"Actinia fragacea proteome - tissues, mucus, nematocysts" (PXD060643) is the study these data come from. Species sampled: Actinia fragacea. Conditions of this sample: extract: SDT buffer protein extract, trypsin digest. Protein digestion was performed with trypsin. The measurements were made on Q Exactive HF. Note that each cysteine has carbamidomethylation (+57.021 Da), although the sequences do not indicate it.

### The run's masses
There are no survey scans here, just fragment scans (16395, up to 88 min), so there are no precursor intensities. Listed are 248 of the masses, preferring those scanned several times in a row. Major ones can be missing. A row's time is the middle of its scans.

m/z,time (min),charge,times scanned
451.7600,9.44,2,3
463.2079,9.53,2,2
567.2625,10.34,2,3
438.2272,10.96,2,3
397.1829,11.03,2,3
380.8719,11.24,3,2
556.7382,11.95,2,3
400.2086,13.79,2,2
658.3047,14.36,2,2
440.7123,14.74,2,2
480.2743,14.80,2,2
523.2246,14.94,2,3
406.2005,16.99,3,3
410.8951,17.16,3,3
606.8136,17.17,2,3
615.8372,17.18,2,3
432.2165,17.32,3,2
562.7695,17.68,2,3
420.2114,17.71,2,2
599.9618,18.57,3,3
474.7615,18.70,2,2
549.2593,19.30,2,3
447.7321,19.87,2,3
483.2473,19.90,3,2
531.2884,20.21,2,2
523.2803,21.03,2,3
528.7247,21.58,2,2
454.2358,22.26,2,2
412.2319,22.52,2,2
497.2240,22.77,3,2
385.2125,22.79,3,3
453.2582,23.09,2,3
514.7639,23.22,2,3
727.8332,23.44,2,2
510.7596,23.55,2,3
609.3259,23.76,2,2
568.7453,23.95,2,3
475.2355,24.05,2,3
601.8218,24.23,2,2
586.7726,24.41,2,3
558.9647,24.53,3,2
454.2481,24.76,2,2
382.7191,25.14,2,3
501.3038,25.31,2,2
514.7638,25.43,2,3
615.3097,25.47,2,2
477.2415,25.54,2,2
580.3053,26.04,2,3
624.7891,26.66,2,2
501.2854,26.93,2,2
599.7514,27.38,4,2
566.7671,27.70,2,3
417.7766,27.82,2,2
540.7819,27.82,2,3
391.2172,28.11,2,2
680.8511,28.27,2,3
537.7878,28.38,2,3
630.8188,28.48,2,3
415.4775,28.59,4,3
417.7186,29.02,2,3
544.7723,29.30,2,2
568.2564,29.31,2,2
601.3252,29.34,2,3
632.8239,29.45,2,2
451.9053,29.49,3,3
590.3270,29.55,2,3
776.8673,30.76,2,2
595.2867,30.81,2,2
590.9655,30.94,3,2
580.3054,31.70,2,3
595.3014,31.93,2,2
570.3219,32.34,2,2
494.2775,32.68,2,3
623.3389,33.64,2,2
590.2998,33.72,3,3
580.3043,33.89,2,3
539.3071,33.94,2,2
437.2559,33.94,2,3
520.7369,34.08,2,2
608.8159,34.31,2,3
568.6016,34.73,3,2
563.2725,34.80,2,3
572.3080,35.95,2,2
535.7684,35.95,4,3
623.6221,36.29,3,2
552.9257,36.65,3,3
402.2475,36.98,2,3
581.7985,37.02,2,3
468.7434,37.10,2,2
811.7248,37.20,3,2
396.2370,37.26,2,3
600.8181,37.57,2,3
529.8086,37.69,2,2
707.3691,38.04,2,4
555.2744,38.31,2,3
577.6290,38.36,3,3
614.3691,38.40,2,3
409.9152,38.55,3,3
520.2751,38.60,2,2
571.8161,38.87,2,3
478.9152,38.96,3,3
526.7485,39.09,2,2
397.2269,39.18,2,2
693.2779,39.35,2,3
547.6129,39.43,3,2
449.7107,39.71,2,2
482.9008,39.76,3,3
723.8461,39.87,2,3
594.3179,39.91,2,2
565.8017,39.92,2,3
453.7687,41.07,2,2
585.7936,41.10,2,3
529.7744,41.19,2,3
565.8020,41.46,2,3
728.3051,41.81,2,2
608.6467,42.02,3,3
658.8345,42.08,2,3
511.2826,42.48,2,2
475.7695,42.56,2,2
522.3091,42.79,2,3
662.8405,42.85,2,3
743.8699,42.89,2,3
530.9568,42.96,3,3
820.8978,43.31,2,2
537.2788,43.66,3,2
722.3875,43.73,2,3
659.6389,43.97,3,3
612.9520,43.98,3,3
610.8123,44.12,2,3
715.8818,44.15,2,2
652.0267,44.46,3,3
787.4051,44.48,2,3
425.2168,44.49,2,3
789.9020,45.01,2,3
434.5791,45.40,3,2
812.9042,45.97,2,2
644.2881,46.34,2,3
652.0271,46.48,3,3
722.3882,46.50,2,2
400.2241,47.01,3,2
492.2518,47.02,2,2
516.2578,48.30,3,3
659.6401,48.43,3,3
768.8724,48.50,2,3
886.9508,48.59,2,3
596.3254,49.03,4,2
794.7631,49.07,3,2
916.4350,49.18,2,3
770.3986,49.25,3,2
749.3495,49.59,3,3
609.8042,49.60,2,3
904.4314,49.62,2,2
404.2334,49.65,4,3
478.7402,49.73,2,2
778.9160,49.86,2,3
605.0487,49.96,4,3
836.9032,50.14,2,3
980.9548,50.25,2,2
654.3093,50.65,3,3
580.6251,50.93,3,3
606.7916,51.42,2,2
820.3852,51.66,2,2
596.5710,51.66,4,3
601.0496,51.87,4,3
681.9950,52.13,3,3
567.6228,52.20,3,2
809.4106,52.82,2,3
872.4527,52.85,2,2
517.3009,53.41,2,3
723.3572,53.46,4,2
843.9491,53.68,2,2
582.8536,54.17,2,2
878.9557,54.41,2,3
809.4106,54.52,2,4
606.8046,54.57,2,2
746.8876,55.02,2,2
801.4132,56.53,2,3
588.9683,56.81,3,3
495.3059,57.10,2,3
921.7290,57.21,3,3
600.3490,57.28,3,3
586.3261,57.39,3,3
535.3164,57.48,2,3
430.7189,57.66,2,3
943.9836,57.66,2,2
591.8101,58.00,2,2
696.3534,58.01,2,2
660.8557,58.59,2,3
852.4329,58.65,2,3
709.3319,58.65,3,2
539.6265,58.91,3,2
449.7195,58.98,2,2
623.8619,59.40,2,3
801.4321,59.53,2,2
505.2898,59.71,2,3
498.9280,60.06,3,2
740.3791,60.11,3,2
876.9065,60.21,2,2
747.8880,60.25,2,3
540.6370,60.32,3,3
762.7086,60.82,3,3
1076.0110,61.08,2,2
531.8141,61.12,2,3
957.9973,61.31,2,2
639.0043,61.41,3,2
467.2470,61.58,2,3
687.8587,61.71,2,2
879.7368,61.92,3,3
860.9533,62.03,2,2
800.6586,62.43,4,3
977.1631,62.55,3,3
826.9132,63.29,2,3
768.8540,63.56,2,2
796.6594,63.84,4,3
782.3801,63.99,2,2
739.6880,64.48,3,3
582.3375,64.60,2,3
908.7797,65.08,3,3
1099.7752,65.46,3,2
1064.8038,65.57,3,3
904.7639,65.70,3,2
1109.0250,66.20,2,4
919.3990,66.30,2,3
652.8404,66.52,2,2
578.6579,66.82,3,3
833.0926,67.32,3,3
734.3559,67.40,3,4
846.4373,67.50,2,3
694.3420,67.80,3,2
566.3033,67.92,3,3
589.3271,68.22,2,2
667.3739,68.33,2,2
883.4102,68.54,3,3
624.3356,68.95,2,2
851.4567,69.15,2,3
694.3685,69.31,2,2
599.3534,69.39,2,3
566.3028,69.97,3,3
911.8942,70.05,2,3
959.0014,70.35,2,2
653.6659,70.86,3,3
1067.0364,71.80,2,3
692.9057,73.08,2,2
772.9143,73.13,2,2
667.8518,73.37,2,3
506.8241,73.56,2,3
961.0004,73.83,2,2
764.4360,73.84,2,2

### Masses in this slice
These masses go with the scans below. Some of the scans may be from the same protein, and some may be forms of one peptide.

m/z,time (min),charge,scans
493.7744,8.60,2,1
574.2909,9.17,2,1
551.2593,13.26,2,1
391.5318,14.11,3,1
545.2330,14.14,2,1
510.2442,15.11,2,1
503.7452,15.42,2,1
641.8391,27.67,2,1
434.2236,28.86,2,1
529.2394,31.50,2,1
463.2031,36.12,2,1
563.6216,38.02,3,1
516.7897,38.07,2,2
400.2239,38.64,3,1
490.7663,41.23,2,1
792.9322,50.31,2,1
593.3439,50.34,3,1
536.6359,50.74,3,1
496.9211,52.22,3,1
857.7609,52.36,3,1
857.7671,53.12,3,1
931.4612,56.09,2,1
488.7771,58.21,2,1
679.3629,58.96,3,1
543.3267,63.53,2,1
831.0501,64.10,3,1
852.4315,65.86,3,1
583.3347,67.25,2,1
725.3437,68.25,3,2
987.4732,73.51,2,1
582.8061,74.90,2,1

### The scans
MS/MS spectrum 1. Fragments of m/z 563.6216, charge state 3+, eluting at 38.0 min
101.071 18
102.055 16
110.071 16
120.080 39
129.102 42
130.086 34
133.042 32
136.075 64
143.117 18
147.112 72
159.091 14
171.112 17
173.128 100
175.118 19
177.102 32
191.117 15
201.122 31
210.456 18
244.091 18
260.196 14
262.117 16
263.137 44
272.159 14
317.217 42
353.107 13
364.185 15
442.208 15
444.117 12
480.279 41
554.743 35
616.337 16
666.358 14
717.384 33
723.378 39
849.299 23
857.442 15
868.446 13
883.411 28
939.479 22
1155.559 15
Leading candidate: TVAVYSEADADALHVK
ID confidence: 90%
Fragment matches: a2 at 173.128; y1 at 147.112; imm Y at 136.075; y1-H2O at 129.102; y1-NH3 at 130.086; b2 at 201.122; y9 at 939.479; imm E at 102.055; imm H at 110.071; y11 at 1155.559; b3 at 272.159; y8 at 868.446

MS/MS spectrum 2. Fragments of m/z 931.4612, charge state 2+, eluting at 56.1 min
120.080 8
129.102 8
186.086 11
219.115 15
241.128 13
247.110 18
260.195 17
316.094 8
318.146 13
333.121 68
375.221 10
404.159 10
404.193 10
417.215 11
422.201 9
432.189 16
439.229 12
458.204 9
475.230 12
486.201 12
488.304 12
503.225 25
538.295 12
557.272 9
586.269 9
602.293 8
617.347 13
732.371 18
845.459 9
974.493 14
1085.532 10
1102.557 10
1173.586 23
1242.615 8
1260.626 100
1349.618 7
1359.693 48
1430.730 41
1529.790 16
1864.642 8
Leading candidate: GQM(+15.99)VAVSAQELDELDLK
ID confidence: 99%
Fragment matches: y11 at 1260.626; b3 at 333.121; y12 at 1359.693; y13 at 1430.730; b5 at 503.225; y10 at 1173.586; y6 at 732.371; internal M(+15.99)V at 247.110; y2 at 260.195; b4 at 432.189; y14 at 1529.790; internal M(+15.99)V-CO at 219.115; y8 at 974.493; internal M(+15.99)VA at 318.146; y5 at 617.347; y4 at 488.304; b6-CH4SO at 538.295; b5-CH4SO at 439.229; b5-NH3 at 486.201; a5 at 475.230; b2 at 186.086; internal M(+15.99)VAV at 417.215; a4 at 404.193; y9-NH3 at 1085.532; y3 at 375.221; y9 at 1102.557; y7 at 845.459; b6 at 602.293; y11-H2O at 1242.615; b3-NH3 at 316.094; y1-H2O at 129.102

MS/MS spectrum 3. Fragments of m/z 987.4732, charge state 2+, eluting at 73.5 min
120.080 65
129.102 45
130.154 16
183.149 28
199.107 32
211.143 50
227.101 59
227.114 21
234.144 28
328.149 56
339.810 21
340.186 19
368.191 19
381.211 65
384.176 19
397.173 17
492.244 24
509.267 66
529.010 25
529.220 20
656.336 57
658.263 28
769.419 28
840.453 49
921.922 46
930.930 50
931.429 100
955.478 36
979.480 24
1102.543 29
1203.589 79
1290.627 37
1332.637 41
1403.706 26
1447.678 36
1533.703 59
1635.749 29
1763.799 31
Leading candidate: IPETSNETFDALFQFSK
ID confidence: 90%
Fragment matches: y16++ M+1 at 931.429; y10 at 1203.589; y4 at 509.267; imm F at 120.080; y3 at 381.211; internal PE at 227.101; y13 at 1533.703; y5 at 656.336; internal PET at 328.149; b2 at 211.143; y16++ at 930.930; y7 at 840.453; y16-H2O++ at 921.922; y1-H2O at 129.102; y11 at 1332.637; y8 at 955.478; b13-H2O at 1447.678; internal PE-CO at 199.107; y15 at 1763.799; y9 at 1102.543; a2 at 183.149; y2 at 234.144; y6 at 769.419; internal PETSNE at 658.263; y4-NH3 at 492.244; internal PETSN at 529.220; b3 at 340.186

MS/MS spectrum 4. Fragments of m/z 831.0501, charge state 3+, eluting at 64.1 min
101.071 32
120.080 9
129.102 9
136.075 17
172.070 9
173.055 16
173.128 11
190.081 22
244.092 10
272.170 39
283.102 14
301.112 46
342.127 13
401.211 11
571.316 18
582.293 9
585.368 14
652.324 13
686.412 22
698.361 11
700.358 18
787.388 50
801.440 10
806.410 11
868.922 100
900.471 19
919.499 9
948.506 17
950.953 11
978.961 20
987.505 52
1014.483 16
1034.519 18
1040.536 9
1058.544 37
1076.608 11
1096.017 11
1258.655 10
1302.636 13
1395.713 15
Leading candidate: DGQYAGYPEDGFDKFN(+0.98)TPSILR
ID confidence: 99%
Fragment matches: y15++ at 868.922; b3 at 301.112; imm Q at 101.071; y6 at 686.412; y17++ at 978.961; y8 at 948.506; imm Y at 136.075; b2 at 173.055; y18++ at 1014.483; y12 at 1395.713; y5 at 585.368; b3-H2O at 283.102; internal PED at 342.127; y9 at 1076.608; y19++ at 1096.017; y12++ at 698.361; y7 at 801.440; imm F at 120.080

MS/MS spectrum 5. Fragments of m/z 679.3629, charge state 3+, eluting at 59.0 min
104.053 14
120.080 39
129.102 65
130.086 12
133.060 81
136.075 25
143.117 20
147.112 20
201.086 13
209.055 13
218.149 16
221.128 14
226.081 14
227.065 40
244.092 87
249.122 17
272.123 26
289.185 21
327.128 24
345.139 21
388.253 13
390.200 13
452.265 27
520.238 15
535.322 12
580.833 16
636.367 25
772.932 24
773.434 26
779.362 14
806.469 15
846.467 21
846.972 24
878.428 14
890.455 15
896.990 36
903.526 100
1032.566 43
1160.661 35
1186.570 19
Leading candidate: DQTFAEAIKEPGITFVAAK
ID confidence: 99%
Fragment matches: y9 at 903.526; b2 at 244.092; y1-H2O at 129.102; y10 at 1032.566; b2-NH3 at 227.065; imm F at 120.080; y17++ at 896.990; y11 at 1160.661; y9++ at 452.265; internal AEA at 272.123; y15++ M+1 at 773.434; y6 at 636.367; y16++ M+1 at 846.972; b3-H2O at 327.128; y15++ at 772.932; b3 at 345.139; y16++ at 846.467; y3 at 289.185; y1 at 147.112; internal TF at 249.122; y2 at 218.149; y11++ at 580.833; y8 at 806.469; b2-H2O at 226.081; internal TF-CO at 221.128; internal AE at 201.086; y4 at 388.253; y5 at 535.322; y1-NH3 at 130.086

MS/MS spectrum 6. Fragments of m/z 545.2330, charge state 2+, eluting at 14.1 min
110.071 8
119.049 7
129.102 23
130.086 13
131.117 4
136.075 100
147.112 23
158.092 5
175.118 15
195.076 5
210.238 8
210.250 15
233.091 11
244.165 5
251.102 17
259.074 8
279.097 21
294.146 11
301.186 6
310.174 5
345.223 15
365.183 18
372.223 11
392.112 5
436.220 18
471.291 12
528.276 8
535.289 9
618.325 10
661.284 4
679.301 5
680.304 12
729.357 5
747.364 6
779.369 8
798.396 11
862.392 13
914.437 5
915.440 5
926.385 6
Leading candidate: YDEM(+15.99)VAAM(+15.99)K
ID confidence: 99%
Fragment matches: imm Y at 136.075; y1-H2O at 129.102; y1 at 147.112; b2 at 279.097; y4 at 436.220; y3 at 365.183; a2 at 251.102; y1-NH3 at 130.086; y8-CH4SO at 862.392; y5-CH4SO at 471.291; y2 at 294.146; y4-CH4SO at 372.223; y6-CH4SO at 618.325; y5 at 535.289; y3-CH4SO at 301.186; y8 at 926.385; y7-CH4SO at 747.364; internal DEM(+15.99) at 392.112; b6-CH4SO at 661.284

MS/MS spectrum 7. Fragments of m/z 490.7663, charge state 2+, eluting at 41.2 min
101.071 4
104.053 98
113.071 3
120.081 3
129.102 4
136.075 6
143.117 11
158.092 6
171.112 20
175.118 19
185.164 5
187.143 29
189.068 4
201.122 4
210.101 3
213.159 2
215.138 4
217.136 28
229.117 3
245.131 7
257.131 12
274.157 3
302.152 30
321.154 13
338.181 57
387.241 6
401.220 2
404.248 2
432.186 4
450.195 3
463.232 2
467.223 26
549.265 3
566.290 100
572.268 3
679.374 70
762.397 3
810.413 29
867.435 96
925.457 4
Leading candidate: LGMIVEYR
ID confidence: 99%
Fragment matches: y4 at 566.290; imm M at 104.053; y7 at 867.435; y5 at 679.374; y2 at 338.181; b3 at 302.152; y6 at 810.413; internal MI-CO at 217.136; y3 at 467.223; b2 at 171.112; y1 at 175.118; y2-NH3 at 321.154; a2 at 143.117; internal MI at 245.131; y1-NH3 at 158.092; imm Y at 136.075; internal IV-CO at 185.164; internal VE-CO at 201.122; internal GM at 189.068; internal VE at 229.117; y4-NH3 at 549.265; y3-NH3 at 450.195; a3 at 274.157; internal IV at 213.159; internal GMIV at 401.220

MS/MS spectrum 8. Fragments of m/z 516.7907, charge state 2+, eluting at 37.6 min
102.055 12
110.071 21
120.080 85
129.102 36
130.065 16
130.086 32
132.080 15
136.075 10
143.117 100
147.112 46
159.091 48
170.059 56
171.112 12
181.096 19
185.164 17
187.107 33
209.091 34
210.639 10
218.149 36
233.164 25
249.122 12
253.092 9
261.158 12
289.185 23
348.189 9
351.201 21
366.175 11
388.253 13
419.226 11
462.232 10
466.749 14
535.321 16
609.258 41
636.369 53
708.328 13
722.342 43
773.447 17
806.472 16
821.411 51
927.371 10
Compared with scan 5, this peptide measures about 1003.50 Da lighter. Recurring here: that scan's y1, y2, y3, y4, y5, y6 and y8.
Leading candidate: EPGITFVAAK
ID confidence: 99%
Fragment matches: imm F at 120.080; y6 at 636.369; y1 at 147.112; y1-H2O at 129.102; y2 at 218.149; b2-H2O at 209.091; y1-NH3 at 130.086; y3 at 289.185; y8 at 806.472; y5 at 535.321; y4 at 388.253; a1 at 102.055; internal GITF at 419.226; internal TFV at 348.189

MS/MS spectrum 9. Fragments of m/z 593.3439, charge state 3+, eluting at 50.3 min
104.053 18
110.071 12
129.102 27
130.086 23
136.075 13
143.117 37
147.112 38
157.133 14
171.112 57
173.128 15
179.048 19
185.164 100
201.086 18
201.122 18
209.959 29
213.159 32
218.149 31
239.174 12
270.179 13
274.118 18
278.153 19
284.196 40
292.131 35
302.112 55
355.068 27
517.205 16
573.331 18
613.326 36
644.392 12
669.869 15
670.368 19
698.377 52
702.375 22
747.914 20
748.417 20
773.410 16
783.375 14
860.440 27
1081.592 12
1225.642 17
Leading candidate: VAIVGLGSGGSHVAIELAK
ID confidence: 99%
Fragment matches: internal IV-CO at 185.164; b2 at 171.112; y15++ at 698.377; b3 at 284.196; y1 at 147.112; a2 at 143.117; y13++ at 613.326; internal IV at 213.159; y2 at 218.149; y1-H2O at 129.102; y1-NH3 at 130.086; y16++ M+1 at 748.417; y16++ at 747.914; y14++ M+1 at 670.368; y2-NH3 at 201.122; y13 at 1225.642; y14++ at 669.869; internal IVG at 270.179; imm H at 110.071; y11 at 1081.592; y6 at 644.392

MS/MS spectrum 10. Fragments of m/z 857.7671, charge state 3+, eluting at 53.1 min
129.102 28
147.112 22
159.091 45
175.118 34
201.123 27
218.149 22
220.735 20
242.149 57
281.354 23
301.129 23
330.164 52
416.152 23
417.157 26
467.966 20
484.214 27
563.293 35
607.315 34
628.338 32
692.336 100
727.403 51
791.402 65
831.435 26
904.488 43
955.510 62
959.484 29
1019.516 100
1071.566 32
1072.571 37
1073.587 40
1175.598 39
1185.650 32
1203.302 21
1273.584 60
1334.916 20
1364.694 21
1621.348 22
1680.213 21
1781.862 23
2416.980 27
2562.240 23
Leading candidate: LQVEHPITEM(+15.99)TTGVDLVEQM(+15.99)IR
ID confidence: 90%
Fragment matches: y5 at 692.336; y8 at 1019.516; y6 at 791.402; y8-CH4SO at 955.510; b2 at 242.149; y6-CH4SO at 727.403; y7 at 904.488; y10 at 1175.598; y4 at 563.293; y1 at 175.118; b5 at 607.315; y5-CH4SO at 628.338

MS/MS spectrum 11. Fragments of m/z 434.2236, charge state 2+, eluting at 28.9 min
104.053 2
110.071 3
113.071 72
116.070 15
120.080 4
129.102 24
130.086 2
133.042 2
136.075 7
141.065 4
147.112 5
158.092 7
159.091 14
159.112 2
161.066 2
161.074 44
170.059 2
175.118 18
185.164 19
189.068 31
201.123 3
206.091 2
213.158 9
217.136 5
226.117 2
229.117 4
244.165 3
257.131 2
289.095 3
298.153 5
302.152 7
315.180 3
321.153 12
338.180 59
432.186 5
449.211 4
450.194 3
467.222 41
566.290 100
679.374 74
Against scan 7, this peptide measures about 113.09 Da lighter. Recurring here: scan 7's y1, y2, y3, y4 and y5. Moved by the same mass: scan 7's b3 to 189.068 (b2 here).
Leading candidate: GMIVEYR
ID confidence: 99%
Fragment matches: y4 at 566.290; y5 at 679.374; y2 at 338.180; a2 at 161.074; y3 at 467.222; b2 at 189.068; internal IV-CO at 185.164; y1 at 175.118; y2-NH3 at 321.153; internal IV at 213.158; imm Y at 136.075; y1-NH3 at 158.092; b3 at 302.152; internal VE at 229.117; y3-H2O at 449.211; y3-NH3 at 450.194; internal VE-CO at 201.123; imm M at 104.053

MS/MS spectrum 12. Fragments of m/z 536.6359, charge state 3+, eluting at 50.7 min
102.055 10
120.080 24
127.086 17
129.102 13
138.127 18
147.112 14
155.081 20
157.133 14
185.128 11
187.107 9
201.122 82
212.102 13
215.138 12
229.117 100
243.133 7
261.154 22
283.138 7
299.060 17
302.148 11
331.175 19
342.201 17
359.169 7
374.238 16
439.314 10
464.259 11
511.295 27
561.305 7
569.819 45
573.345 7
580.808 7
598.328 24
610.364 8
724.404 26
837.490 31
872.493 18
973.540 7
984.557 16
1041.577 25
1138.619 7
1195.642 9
Leading candidate: VEIAGPGFINVHLNK
ID confidence: 99%
Fragment matches: b2 at 229.117; a2 at 201.122; y10++ at 569.819; y7 at 837.490; y4 at 511.295; y6 at 724.404; y9 at 1041.577; y11++ at 598.328; imm F at 120.080; y2 at 261.154; internal GP at 155.081; internal GP-CO at 127.086; b3 at 342.201; y8 at 984.557; y3 at 374.238; internal IA-CO at 157.133; y1 at 147.112; y1-H2O at 129.102; internal GPG at 212.102; internal EI-CO at 215.138; internal PGF at 302.148; internal IA at 185.128; internal INVH at 464.259; imm E at 102.055; y11 at 1195.642; y5 at 610.364; internal GPGF at 359.169; internal AGPG at 283.138; internal EI at 243.133; y10-NH3++ at 561.305

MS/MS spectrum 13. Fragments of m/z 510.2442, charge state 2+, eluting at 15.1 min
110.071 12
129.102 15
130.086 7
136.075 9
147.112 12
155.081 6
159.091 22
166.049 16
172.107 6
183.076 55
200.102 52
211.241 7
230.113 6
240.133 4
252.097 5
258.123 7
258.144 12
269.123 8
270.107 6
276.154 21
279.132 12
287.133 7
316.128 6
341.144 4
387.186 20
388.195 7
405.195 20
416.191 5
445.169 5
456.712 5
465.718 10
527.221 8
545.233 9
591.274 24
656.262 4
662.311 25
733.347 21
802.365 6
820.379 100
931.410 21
Leading candidate: AQSAAWEEK
ID confidence: 99%
Fragment matches: y7 at 820.379; b2-NH3 at 183.076; b2 at 200.102; y5 at 662.311; y4 at 591.274; imm W at 159.091; y6 at 733.347; y2 at 276.154; y8-NH3 at 931.410; y3 at 405.195; y3-H2O at 387.186; y1-H2O at 129.102; y1 at 147.112; y2-H2O at 258.144; y8-H2O++ at 465.718; b3-H2O at 269.123; internal AW at 258.123; b3 at 287.133; y1-NH3 at 130.086; internal WE at 316.128; y7-H2O at 802.365; b3-NH3 at 270.107; a2 at 172.107; internal SAA at 230.113; internal WEE at 445.169; internal SAAW at 416.191; b4-NH3 at 341.144

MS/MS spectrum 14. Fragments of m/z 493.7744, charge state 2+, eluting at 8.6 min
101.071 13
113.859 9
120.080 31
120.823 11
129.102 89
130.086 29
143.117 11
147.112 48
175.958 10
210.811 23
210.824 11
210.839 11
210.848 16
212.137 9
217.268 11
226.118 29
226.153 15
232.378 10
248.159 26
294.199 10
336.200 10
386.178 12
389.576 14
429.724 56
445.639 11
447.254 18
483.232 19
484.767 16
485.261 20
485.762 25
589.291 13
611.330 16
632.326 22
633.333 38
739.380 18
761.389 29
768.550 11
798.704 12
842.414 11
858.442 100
Leading candidate: KPQWAQTK
ID confidence: 99%
Fragment matches: y7 at 858.442; y1-H2O at 129.102; y7++ at 429.724; y1 at 147.112; y5 at 633.333; internal PQ at 226.118; y6 at 761.389; y1-NH3 at 130.086; y2 at 248.159; parent-NH3++ at 485.261; internal PQWA at 483.232; y4 at 447.254; b6 at 739.380; parent-H2O++ at 484.767; b5 at 611.330; b2 at 226.153; imm Q at 101.071; internal QWA at 386.178; b3-H2O at 336.200

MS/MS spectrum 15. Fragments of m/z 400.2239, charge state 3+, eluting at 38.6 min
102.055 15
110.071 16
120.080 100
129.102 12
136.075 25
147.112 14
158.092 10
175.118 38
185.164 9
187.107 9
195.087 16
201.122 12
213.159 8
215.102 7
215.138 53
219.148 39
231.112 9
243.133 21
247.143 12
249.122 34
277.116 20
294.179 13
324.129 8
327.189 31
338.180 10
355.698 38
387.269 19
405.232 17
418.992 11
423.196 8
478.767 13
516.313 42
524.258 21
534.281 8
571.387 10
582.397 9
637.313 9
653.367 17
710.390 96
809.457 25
Leading candidate: LEFVGHEVLR
ID confidence: 99%
Fragment matches: imm F at 120.080; y6 at 710.390; a2 at 215.138; y4 at 516.313; internal FV-CO at 219.148; y1 at 175.118; y6++ at 355.698; internal EF-CO at 249.122; y5++ at 327.189; y7 at 809.457; b2 at 243.133; internal EF at 277.116; y3 at 387.269; y5 at 653.367; y7++ at 405.232; internal GH at 195.087; imm H at 110.071; imm E at 102.055; y8++ at 478.767; internal FV at 247.143; y1-NH3 at 158.092; internal VL-CO at 185.164; y9-H2O++ at 534.281; internal VL at 213.159; internal VGHE at 423.196; internal GHE at 324.129

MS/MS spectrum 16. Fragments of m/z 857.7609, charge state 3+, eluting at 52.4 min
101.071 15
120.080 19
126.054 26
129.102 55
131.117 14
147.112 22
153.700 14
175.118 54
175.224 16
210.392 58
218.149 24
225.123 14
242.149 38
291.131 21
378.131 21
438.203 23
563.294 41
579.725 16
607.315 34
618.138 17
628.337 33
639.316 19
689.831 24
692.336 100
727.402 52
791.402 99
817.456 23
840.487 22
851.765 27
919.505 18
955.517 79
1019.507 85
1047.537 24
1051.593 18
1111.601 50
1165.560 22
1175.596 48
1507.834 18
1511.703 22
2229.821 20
The same precursor as scan 10. Recurring here: scan 10's b2, b5, y1, y4, y5, y6, y8 and y10.
Leading candidate: LQVEHPITEM(+15.99)TTGVDLVEQM(+15.99)IR
ID confidence: 90%
Fragment matches: y5 at 692.336; y6 at 791.402; y8 at 1019.507; y8-CH4SO at 955.517; y1 at 175.118; y6-CH4SO at 727.402; y10-CH4SO at 1111.601; y10 at 1175.596; y4 at 563.294; b2 at 242.149; b5 at 607.315; y5-CH4SO at 628.337; parent-H2O+++ at 851.765; b9 at 1047.537; b12-H2O++ at 689.831; b7 at 817.456; y20++ at 1165.560; y7-CH4SO at 840.487; internal TEM(+15.99) at 378.131; b11-H2O++ at 639.316; imm Q at 101.071; b2-NH3 at 225.123

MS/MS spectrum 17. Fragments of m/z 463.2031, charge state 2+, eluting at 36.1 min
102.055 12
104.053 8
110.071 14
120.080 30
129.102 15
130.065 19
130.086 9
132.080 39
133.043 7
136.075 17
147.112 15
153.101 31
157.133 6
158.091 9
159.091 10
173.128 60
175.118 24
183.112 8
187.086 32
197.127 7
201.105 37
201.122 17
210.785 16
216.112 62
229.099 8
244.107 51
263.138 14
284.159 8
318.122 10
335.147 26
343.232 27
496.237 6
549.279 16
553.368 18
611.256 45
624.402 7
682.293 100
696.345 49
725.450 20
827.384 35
Leading candidate: GWAFECR
ID confidence: 60%
Fragment matches: y5 at 682.293; a2 at 216.112; b2 at 244.107; y4 at 611.256; imm F at 120.080; y2 at 335.147; y1 at 175.118; imm E at 102.055; imm W at 159.091; y2-NH3 at 318.122; y1-NH3 at 158.091; imm C(cam) at 133.043

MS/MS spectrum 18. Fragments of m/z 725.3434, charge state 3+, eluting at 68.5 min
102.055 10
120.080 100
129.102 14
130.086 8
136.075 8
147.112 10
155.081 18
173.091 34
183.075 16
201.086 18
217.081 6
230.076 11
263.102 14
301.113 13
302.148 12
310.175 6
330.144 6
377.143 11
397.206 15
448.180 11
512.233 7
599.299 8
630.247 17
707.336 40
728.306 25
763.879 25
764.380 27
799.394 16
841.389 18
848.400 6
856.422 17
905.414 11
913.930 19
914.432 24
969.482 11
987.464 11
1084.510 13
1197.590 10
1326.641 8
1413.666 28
Leading candidate: EAFDNAISELDKLSEDSYK
ID confidence: 99%
Fragment matches: imm F at 120.080; y12++ at 707.336; a2 at 173.091; y12 at 1413.666; y13++ M+1 at 764.380; y13++ at 763.879; y6 at 728.306; y16++ M+1 at 914.432; y16++ at 913.930; y7 at 841.389; b2 at 201.086; y15++ at 856.422; b6-H2O at 630.247; b2-H2O at 183.075; y14++ at 799.394; y3 at 397.206; internal FD at 263.102; y1-H2O at 129.102; internal DNA at 301.113; y9 at 1084.510; internal DN at 230.076; y16-NH3++ at 905.414; y17++ at 987.464; y8 at 969.482; internal FDN at 377.143; internal AFDN at 448.180; y1 at 147.112; y10 at 1197.590; a1 at 102.055; y11 at 1326.641; y10++ at 599.299; imm Y at 136.075; y1-NH3 at 130.086; y4 at 512.233; b3-H2O at 330.144; y2 at 310.175; internal SE at 217.081

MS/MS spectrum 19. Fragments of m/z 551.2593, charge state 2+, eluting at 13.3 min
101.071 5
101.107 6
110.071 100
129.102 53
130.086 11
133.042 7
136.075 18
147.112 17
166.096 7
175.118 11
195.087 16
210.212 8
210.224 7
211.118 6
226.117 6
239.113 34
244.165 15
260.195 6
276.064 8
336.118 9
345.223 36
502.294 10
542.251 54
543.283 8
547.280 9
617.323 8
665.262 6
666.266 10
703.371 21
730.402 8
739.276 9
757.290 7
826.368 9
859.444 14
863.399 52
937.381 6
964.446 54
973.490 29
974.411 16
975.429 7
Leading candidate: HTCGVSDLGR
ID confidence: 99%
Fragment matches: imm H at 110.071; parent-H2O++ at 542.251; y9 at 964.446; y8 at 863.399; y3 at 345.223; b2 at 239.113; y7 at 703.371; y1 at 175.118; b7-H2O at 739.276; y5 at 547.280; b7 at 757.290; imm C(cam) at 133.042; a2 at 211.118

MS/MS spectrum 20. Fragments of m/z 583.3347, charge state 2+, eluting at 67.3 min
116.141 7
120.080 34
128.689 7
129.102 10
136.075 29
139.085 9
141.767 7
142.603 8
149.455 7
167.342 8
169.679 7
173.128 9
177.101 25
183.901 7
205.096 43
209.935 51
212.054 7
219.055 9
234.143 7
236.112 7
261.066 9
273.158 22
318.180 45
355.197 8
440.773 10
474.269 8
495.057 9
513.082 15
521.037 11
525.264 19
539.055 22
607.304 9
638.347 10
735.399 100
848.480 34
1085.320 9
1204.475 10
Leading candidate: GFILPLGSFSK
ID confidence: 99%
Fragment matches: y7 at 735.399; b3 at 318.180; b2 at 205.096; y8 at 848.480; imm F at 120.080; a2 at 177.101; y5 at 525.264; y1-H2O at 129.102; y6 at 638.347; internal PLGS at 355.197; y2 at 234.143

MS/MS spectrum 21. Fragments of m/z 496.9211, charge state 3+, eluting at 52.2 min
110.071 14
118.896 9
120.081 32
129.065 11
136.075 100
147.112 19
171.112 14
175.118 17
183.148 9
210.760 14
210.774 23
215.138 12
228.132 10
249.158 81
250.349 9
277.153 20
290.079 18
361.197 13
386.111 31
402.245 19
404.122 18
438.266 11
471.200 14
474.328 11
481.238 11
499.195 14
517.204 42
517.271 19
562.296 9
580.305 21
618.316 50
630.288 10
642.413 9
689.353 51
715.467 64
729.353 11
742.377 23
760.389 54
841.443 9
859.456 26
Leading candidate: ECNLIVAATDNIR
ID confidence: 99%
Fragment matches: y7 at 760.389; y6 at 689.353; y5 at 618.316; b4 at 517.204; b3-H2O at 386.111; y8 at 859.456; y7-H2O at 742.377; y3 at 402.245; y4 at 517.271; b3 at 404.122; b2 at 290.079; y1 at 175.118; internal VA at 171.112; b4-H2O at 499.195; b6 at 729.353; b5 at 630.288; internal NL at 228.132; y8-H2O at 841.443

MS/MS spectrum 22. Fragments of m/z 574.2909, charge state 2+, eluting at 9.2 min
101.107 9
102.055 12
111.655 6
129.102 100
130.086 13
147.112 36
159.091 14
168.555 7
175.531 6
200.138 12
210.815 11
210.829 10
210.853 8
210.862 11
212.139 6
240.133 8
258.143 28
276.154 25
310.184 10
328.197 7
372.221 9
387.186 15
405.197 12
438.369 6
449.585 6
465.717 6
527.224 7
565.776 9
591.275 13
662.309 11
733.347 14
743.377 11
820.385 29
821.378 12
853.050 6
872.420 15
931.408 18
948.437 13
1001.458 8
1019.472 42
Against scan 13, this peptide measures about 128.09 Da heavier. Shared peaks include that scan's y1, y2, y3, y4, y5, y6 and y7. Moved by the same mass: that scan's b2 to 328.197 (b3 here).
Leading candidate: KAQSAAWEEK
ID confidence: 99%
Fragment matches: y1-H2O at 129.102; y9 at 1019.472; y1 at 147.112; y7 at 820.385; y2-H2O at 258.143; y2 at 276.154; y8-NH3 at 931.408; b8 at 872.420; y3-H2O at 387.186; imm W at 159.091; y6 at 733.347; y1-NH3 at 130.086; y4 at 591.275; y8 at 948.437; y3 at 405.197; b2 at 200.138; imm E at 102.055; y5 at 662.309; b7 at 743.377; b3-H2O at 310.184; parent-NH3++ at 565.776; a1 at 101.107; b9 at 1001.458; b3 at 328.197; y8-H2O++ at 465.717

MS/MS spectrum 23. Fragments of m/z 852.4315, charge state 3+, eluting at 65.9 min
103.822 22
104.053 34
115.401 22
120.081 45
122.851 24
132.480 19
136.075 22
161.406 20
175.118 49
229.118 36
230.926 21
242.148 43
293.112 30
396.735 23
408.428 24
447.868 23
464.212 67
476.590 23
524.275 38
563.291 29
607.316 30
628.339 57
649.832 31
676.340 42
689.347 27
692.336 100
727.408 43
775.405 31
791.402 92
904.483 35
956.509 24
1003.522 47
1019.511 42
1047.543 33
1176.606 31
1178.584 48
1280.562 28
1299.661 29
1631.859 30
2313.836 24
Compared with scan 16, the neutral mass is about 15.99 Da lighter. The peaks in common include that scan's b2, b5, b9, y1, y4, y5, y6 and y8.
Leading candidate: LQVEHPITEMTTGVDLVEQM(+15.99)IR
ID confidence: 90%
Fragment matches: y5 at 692.336; y6 at 791.402; y5-CH4SO at 628.339; y1 at 175.118; b10 at 1178.584; y6-CH4SO at 727.408; b2 at 242.148; y8 at 1019.511; b9++ at 524.275; internal VE at 229.118; y7 at 904.483; imm M at 104.053; b9 at 1047.543; b5 at 607.316; y4 at 563.291; y12++ at 689.347

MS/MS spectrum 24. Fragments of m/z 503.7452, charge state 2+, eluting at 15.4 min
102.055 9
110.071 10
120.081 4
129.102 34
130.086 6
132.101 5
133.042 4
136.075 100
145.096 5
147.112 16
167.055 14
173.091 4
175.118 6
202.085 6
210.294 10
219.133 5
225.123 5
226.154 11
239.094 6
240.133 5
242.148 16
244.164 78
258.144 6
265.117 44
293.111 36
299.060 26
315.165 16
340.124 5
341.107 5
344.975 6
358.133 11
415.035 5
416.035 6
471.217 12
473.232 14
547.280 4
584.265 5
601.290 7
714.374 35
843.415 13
Leading candidate: YEIQNDPK
ID confidence: 99%
Fragment matches: imm Y at 136.075; y2 at 244.164; a2 at 265.117; b2 at 293.111; y6 at 714.374; y1-H2O at 129.102; y1 at 147.112; internal IQ at 242.148; y4 at 473.232; y7 at 843.415; internal IQND at 471.217; internal QND at 358.133; y2-H2O at 226.154; imm E at 102.055; y5 at 601.290; y1-NH3 at 130.086; y5-NH3 at 584.265

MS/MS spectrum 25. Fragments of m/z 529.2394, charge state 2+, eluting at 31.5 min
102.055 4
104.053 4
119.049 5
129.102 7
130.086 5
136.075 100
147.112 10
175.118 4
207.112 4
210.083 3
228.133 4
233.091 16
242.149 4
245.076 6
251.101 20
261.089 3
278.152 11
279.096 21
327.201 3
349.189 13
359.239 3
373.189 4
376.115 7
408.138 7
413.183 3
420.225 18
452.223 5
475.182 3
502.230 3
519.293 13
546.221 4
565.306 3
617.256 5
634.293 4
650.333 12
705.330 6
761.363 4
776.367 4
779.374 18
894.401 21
Relative to scan 6, this peptide measures about 31.99 Da lighter. Recurring here: scan 6's b2 and y1. Moved by the same mass: scan 6's y8 to 894.401.
Leading candidate: YDEMVAAMK
ID confidence: 99%
Fragment matches: imm Y at 136.075; b2 at 279.096; y8 at 894.401; a2 at 251.101; y4 at 420.225; y7 at 779.374; y3 at 349.189; y5 at 519.293; y6 at 650.333; y2 at 278.152; y1 at 147.112; b3 at 408.138; y1-H2O at 129.102; internal DEM at 376.115; internal DE at 245.076; y1-NH3 at 130.086; internal VAA at 242.149; imm E at 102.055; y7-H2O at 761.363; internal MVAA at 373.189; imm M at 104.053; b2-H2O at 261.089; internal DEMV at 475.182

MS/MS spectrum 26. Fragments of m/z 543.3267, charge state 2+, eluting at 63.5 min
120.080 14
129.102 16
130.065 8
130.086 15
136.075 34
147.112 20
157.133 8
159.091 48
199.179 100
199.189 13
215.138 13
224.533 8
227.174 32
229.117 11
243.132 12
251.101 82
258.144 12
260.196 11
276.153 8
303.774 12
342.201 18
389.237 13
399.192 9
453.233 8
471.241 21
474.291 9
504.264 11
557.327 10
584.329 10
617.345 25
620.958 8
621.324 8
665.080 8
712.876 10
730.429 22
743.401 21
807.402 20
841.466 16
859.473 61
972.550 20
Leading candidate: LLEILDLEK
ID confidence: 99%
Fragment matches: a2 at 199.179; y7 at 859.473; b2 at 227.174; y5 at 617.345; y6 at 730.429; internal EILD at 471.241; y1 at 147.112; y8 at 972.550; internal ILD at 342.201; y1-H2O at 129.102; y7-H2O at 841.466; y1-NH3 at 130.086; internal LE-CO at 215.138; y3 at 389.237; internal LE at 243.132; y2-H2O at 258.144; internal LD at 229.117; y4 at 504.264; y2 at 276.153

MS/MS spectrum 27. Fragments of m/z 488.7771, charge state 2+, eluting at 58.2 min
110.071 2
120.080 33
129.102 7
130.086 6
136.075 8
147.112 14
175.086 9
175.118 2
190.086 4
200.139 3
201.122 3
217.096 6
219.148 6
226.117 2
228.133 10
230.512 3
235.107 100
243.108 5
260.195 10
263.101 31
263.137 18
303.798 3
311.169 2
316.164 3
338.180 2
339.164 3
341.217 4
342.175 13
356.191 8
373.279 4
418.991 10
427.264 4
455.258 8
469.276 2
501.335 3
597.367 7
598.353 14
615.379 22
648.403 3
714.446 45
Leading candidate: DFVQNLLK
ID confidence: 99%
Fragment matches: a2 at 235.107; y6 at 714.446; imm F at 120.080; b2 at 263.101; y5 at 615.379; y1 at 147.112; y5-NH3 at 598.353; internal VQN at 342.175; internal VQ at 228.133; y2 at 260.195; internal QNL at 356.191; internal VQNL at 455.258; y1-H2O at 129.102; y1-NH3 at 130.086; internal QN at 243.108; internal NLL at 341.217; y3 at 373.279; internal VQ-CO at 200.139; internal QNLL at 469.276

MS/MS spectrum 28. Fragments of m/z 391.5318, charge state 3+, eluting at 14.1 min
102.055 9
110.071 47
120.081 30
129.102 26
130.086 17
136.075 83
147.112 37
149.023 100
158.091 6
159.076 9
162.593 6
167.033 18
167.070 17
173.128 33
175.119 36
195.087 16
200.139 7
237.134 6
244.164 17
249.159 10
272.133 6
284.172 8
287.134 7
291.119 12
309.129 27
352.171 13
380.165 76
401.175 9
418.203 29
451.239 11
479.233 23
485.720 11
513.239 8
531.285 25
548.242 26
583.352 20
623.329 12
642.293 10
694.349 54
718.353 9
Leading candidate: HGNAVYLNER
ID confidence: 99%
Fragment matches: imm Y at 136.075; b4 at 380.165; y5 at 694.349; imm H at 110.071; y1 at 175.119; y3 at 418.203; b3 at 309.129; y4 at 531.285; b5 at 479.233; b2 at 195.087; a4 at 352.171; b3-H2O at 291.119; a5 at 451.239; b6 at 642.293; y3-NH3 at 401.175; imm E at 102.055; y2-NH3 at 287.134; y1-NH3 at 158.091

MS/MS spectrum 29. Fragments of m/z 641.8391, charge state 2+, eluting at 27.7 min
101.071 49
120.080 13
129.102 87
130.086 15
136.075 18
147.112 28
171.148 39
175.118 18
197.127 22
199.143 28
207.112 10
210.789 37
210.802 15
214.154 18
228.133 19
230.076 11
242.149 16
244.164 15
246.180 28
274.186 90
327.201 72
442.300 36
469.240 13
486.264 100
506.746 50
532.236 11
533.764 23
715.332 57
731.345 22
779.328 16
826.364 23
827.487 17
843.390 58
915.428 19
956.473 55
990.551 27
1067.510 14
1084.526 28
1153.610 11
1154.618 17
Leading candidate: VVQLQGGDPDVR
ID confidence: 99%
Fragment matches: y4 at 486.264; y2 at 274.186; b3 at 327.201; y8 at 843.390; y7 at 715.332; y9 at 956.473; imm Q at 101.071; a2 at 171.148; b2 at 199.143; y10 at 1084.526; y10-H2O++ at 533.764; y8-NH3 at 826.364; internal VQ at 228.133; internal QL-CO at 214.154; y1 at 175.118; internal QL at 242.149; y10-NH3 at 1067.510; y4-NH3 at 469.240; internal GGD at 230.076

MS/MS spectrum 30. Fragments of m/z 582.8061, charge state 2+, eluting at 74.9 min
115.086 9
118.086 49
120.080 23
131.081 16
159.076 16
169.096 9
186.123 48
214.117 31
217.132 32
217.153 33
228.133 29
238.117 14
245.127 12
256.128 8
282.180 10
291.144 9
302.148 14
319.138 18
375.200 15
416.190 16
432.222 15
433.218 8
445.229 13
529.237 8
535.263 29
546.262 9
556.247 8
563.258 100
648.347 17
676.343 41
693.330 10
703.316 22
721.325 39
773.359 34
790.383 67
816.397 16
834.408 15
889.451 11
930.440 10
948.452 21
Leading candidate: ASPFGGGFINVV
ID confidence: 99%
Fragment matches: internal PFGGGF at 563.258; y1 at 118.086; b8 at 721.325; y2 at 217.153; a3 at 228.133; imm F at 120.080; b8-H2O at 703.316; b10 at 948.452; internal FGGG at 319.138; b2 at 159.076; a2 at 131.081; internal PFGGG at 416.190; b9-H2O at 816.397; b9 at 834.408; internal FIN at 375.200; internal GFIN at 432.222; b3-H2O at 238.117; internal PFG at 302.148; a8 at 693.330; b10-H2O at 930.440; b7-H2O at 556.247; b3 at 256.128

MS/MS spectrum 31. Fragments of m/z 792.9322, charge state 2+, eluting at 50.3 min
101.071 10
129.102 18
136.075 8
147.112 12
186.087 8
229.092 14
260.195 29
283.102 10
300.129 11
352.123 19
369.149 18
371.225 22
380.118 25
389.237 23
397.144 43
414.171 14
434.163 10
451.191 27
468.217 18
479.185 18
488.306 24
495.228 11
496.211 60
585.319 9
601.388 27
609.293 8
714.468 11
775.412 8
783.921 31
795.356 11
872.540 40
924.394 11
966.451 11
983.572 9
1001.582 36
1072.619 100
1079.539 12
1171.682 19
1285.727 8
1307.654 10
Leading candidate: QGNNVAEGTILVEIK
ID confidence: 99%
Fragment matches: y10 at 1072.619; b5-NH3 at 496.211; b4-NH3 at 397.144; y8 at 872.540; y9 at 1001.582; parent-H2O++ at 783.921; y2 at 260.195; y5 at 601.388; y4 at 488.306; y3 at 389.237; y3-H2O at 371.225; y11 at 1171.682; y1-H2O at 129.102; b4 at 414.171; internal NN at 229.092; y1 at 147.112; b11-H2O at 1079.539; b3 at 300.129; b10-H2O at 966.451; b5-H2O at 495.228; y6 at 714.468; a1 at 101.071; b13-H2O at 1307.654; b3-NH3 at 283.102; y9-H2O at 983.572; y12 at 1285.727; b2 at 186.087

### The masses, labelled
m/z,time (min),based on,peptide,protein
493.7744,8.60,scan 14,KPQWAQTK,Zinc finger CCCH domain-containing protein 13-like isoform X3 (A0A6P8JD34)
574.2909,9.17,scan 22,KAQSAAWEEK,Zinc finger CCCH domain-containing protein 13-like isoform X3 (A0A6P8JD34)
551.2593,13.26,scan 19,HTCGVSDLGR,Uncharacterized protein LOC116301202 (A0A6P8IGY1)
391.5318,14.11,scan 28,HGNAVYLNER,"Propionyl-CoA carboxylase alpha chain, mitochondrial (A0A6P8GWY6)"
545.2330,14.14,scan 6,YDEM(+15.99)VAAM(+15.99)K,14-3-3-like protein (A0A6P8IWK4)
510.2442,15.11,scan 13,AQSAAWEEK,Zinc finger CCCH domain-containing protein 13-like isoform X3 (A0A6P8JD34)
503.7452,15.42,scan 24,YEIQNDPK,14-3-3-like protein (A0A6P8IWK4)
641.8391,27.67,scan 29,VVQLQGGDPDVR,arginine--tRNA ligase (A0A6P8HB84)
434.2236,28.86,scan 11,GMIVEYR,14-3-3-like protein (A0A6P8IWK4)
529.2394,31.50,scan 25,YDEMVAAMK,14-3-3-like protein (A0A6P8IWK4)
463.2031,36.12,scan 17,GWAFECR (uncertain),"Propionyl-CoA carboxylase alpha chain, mitochondrial (A0A6P8GWY6), if the peptide is right"
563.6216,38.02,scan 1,TVAVYSEADADALHVK,"Propionyl-CoA carboxylase alpha chain, mitochondrial (A0A6P8GWY6)"
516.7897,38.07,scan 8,EPGITFVAAK,Lysosomal aspartic protease-like (A0A6P8H8V3)
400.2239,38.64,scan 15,LEFVGHEVLR,arginine--tRNA ligase (A0A6P8HB84)
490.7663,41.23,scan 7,LGMIVEYR,14-3-3-like protein (A0A6P8IWK4)
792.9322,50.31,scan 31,QGNNVAEGTILVEIK,"Propionyl-CoA carboxylase alpha chain, mitochondrial (A0A6P8GWY6)"
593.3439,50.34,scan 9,VAIVGLGSGGSHVAIELAK,Uncharacterized protein LOC116301202 (A0A6P8IGY1)
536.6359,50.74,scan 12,VEIAGPGFINVHLNK,arginine--tRNA ligase (A0A6P8HB84)
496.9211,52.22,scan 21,ECNLIVAATDNIR,Uncharacterized protein LOC116301202 (A0A6P8IGY1)
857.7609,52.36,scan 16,LQVEHPITEM(+15.99)TTGVDLVEQM(+15.99)IR,"Propionyl-CoA carboxylase alpha chain, mitochondrial (A0A6P8GWY6)"
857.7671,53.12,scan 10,LQVEHPITEM(+15.99)TTGVDLVEQM(+15.99)IR,"Propionyl-CoA carboxylase alpha chain, mitochondrial (A0A6P8GWY6)"
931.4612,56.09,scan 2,GQM(+15.99)VAVSAQELDELDLK,Zinc finger CCCH domain-containing protein 13-like isoform X3 (A0A6P8JD34)
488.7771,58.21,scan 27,DFVQNLLK,arginine--tRNA ligase (A0A6P8HB84)
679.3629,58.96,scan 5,DQTFAEAIKEPGITFVAAK,Lysosomal aspartic protease-like (A0A6P8H8V3)
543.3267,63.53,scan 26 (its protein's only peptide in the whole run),LLEILDLEK,Protein DEK-like (A0A6P8ITV5) (rests on one peptide)
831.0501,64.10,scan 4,DGQYAGYPEDGFDKFN(+0.98)TPSILR,Uncharacterized protein LOC116301202 (A0A6P8IGY1)
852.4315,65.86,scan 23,LQVEHPITEMTTGVDLVEQM(+15.99)IR,"Propionyl-CoA carboxylase alpha chain, mitochondrial (A0A6P8GWY6)"
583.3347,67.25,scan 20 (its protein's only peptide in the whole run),GFILPLGSFSK,FAD-linked oxidoreductase DDB_G0289697-like (A0A6P8IKQ8) (rests on one peptide)
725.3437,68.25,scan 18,EAFDNAISELDKLSEDSYK,14-3-3-like protein (A0A6P8IWK4)
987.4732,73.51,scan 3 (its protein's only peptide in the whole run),IPETSNETFDALFQFSK,3-hydroxyacyl-CoA dehydrogenase (A0A6P8H8X9) (rests on one peptide)
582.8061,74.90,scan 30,ASPFGGGFINVV,Zinc finger CCCH domain-containing protein 13-like isoform X3 (A0A6P8JD34)

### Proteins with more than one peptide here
- Scans 1, 10, 16, 23, 28 and 31: 4 peptides of Propionyl-CoA carboxylase alpha chain, mitochondrial (LOC116286391, A0A6P8GWY6, Actinia tenebrosa). These scans cover residues 73-88, 263-272, 338-359 and 698-712 of its 718 residues. Scan 17 may belong here too.
- Scans 2, 13, 14, 22 and 30: 5 peptides of Zinc finger CCCH domain-containing protein 13-like isoform X3 (LOC116309075, A0A6P8JD34, Actinia tenebrosa). These scans cover residues 195-211, 284-295, 297-306 and 351-358 of its 414 residues.
- Scans 4, 9, 19 and 21: 4 peptides of Uncharacterized protein LOC116301202 (LOC116301202, A0A6P8IGY1, Actinia tenebrosa). These scans cover residues 152-170, 192-201, 239-251 and 381-402 of its 431 residues.
- Scans 5 and 8: 2 peptides of Lysosomal aspartic protease-like (LOC116286470, A0A6P8H8V3, Actinia tenebrosa). These scans cover residues 157-175 of its 390 residues.
- Scans 6, 7, 11, 18, 24 and 25: 5 peptides of 14-3-3-like protein (LOC116304787, A0A6P8IWK4, Actinia tenebrosa). These scans cover residues 20-28, 80-87, 185-192 and 200-218 of its 260 residues.
- Scans 12, 15, 27 and 29: 4 peptides of arginine--tRNA ligase (LOC116289578, A0A6P8HB84, Actinia tenebrosa). These scans cover residues 217-239, 288-297 and 357-368 of its 723 residues.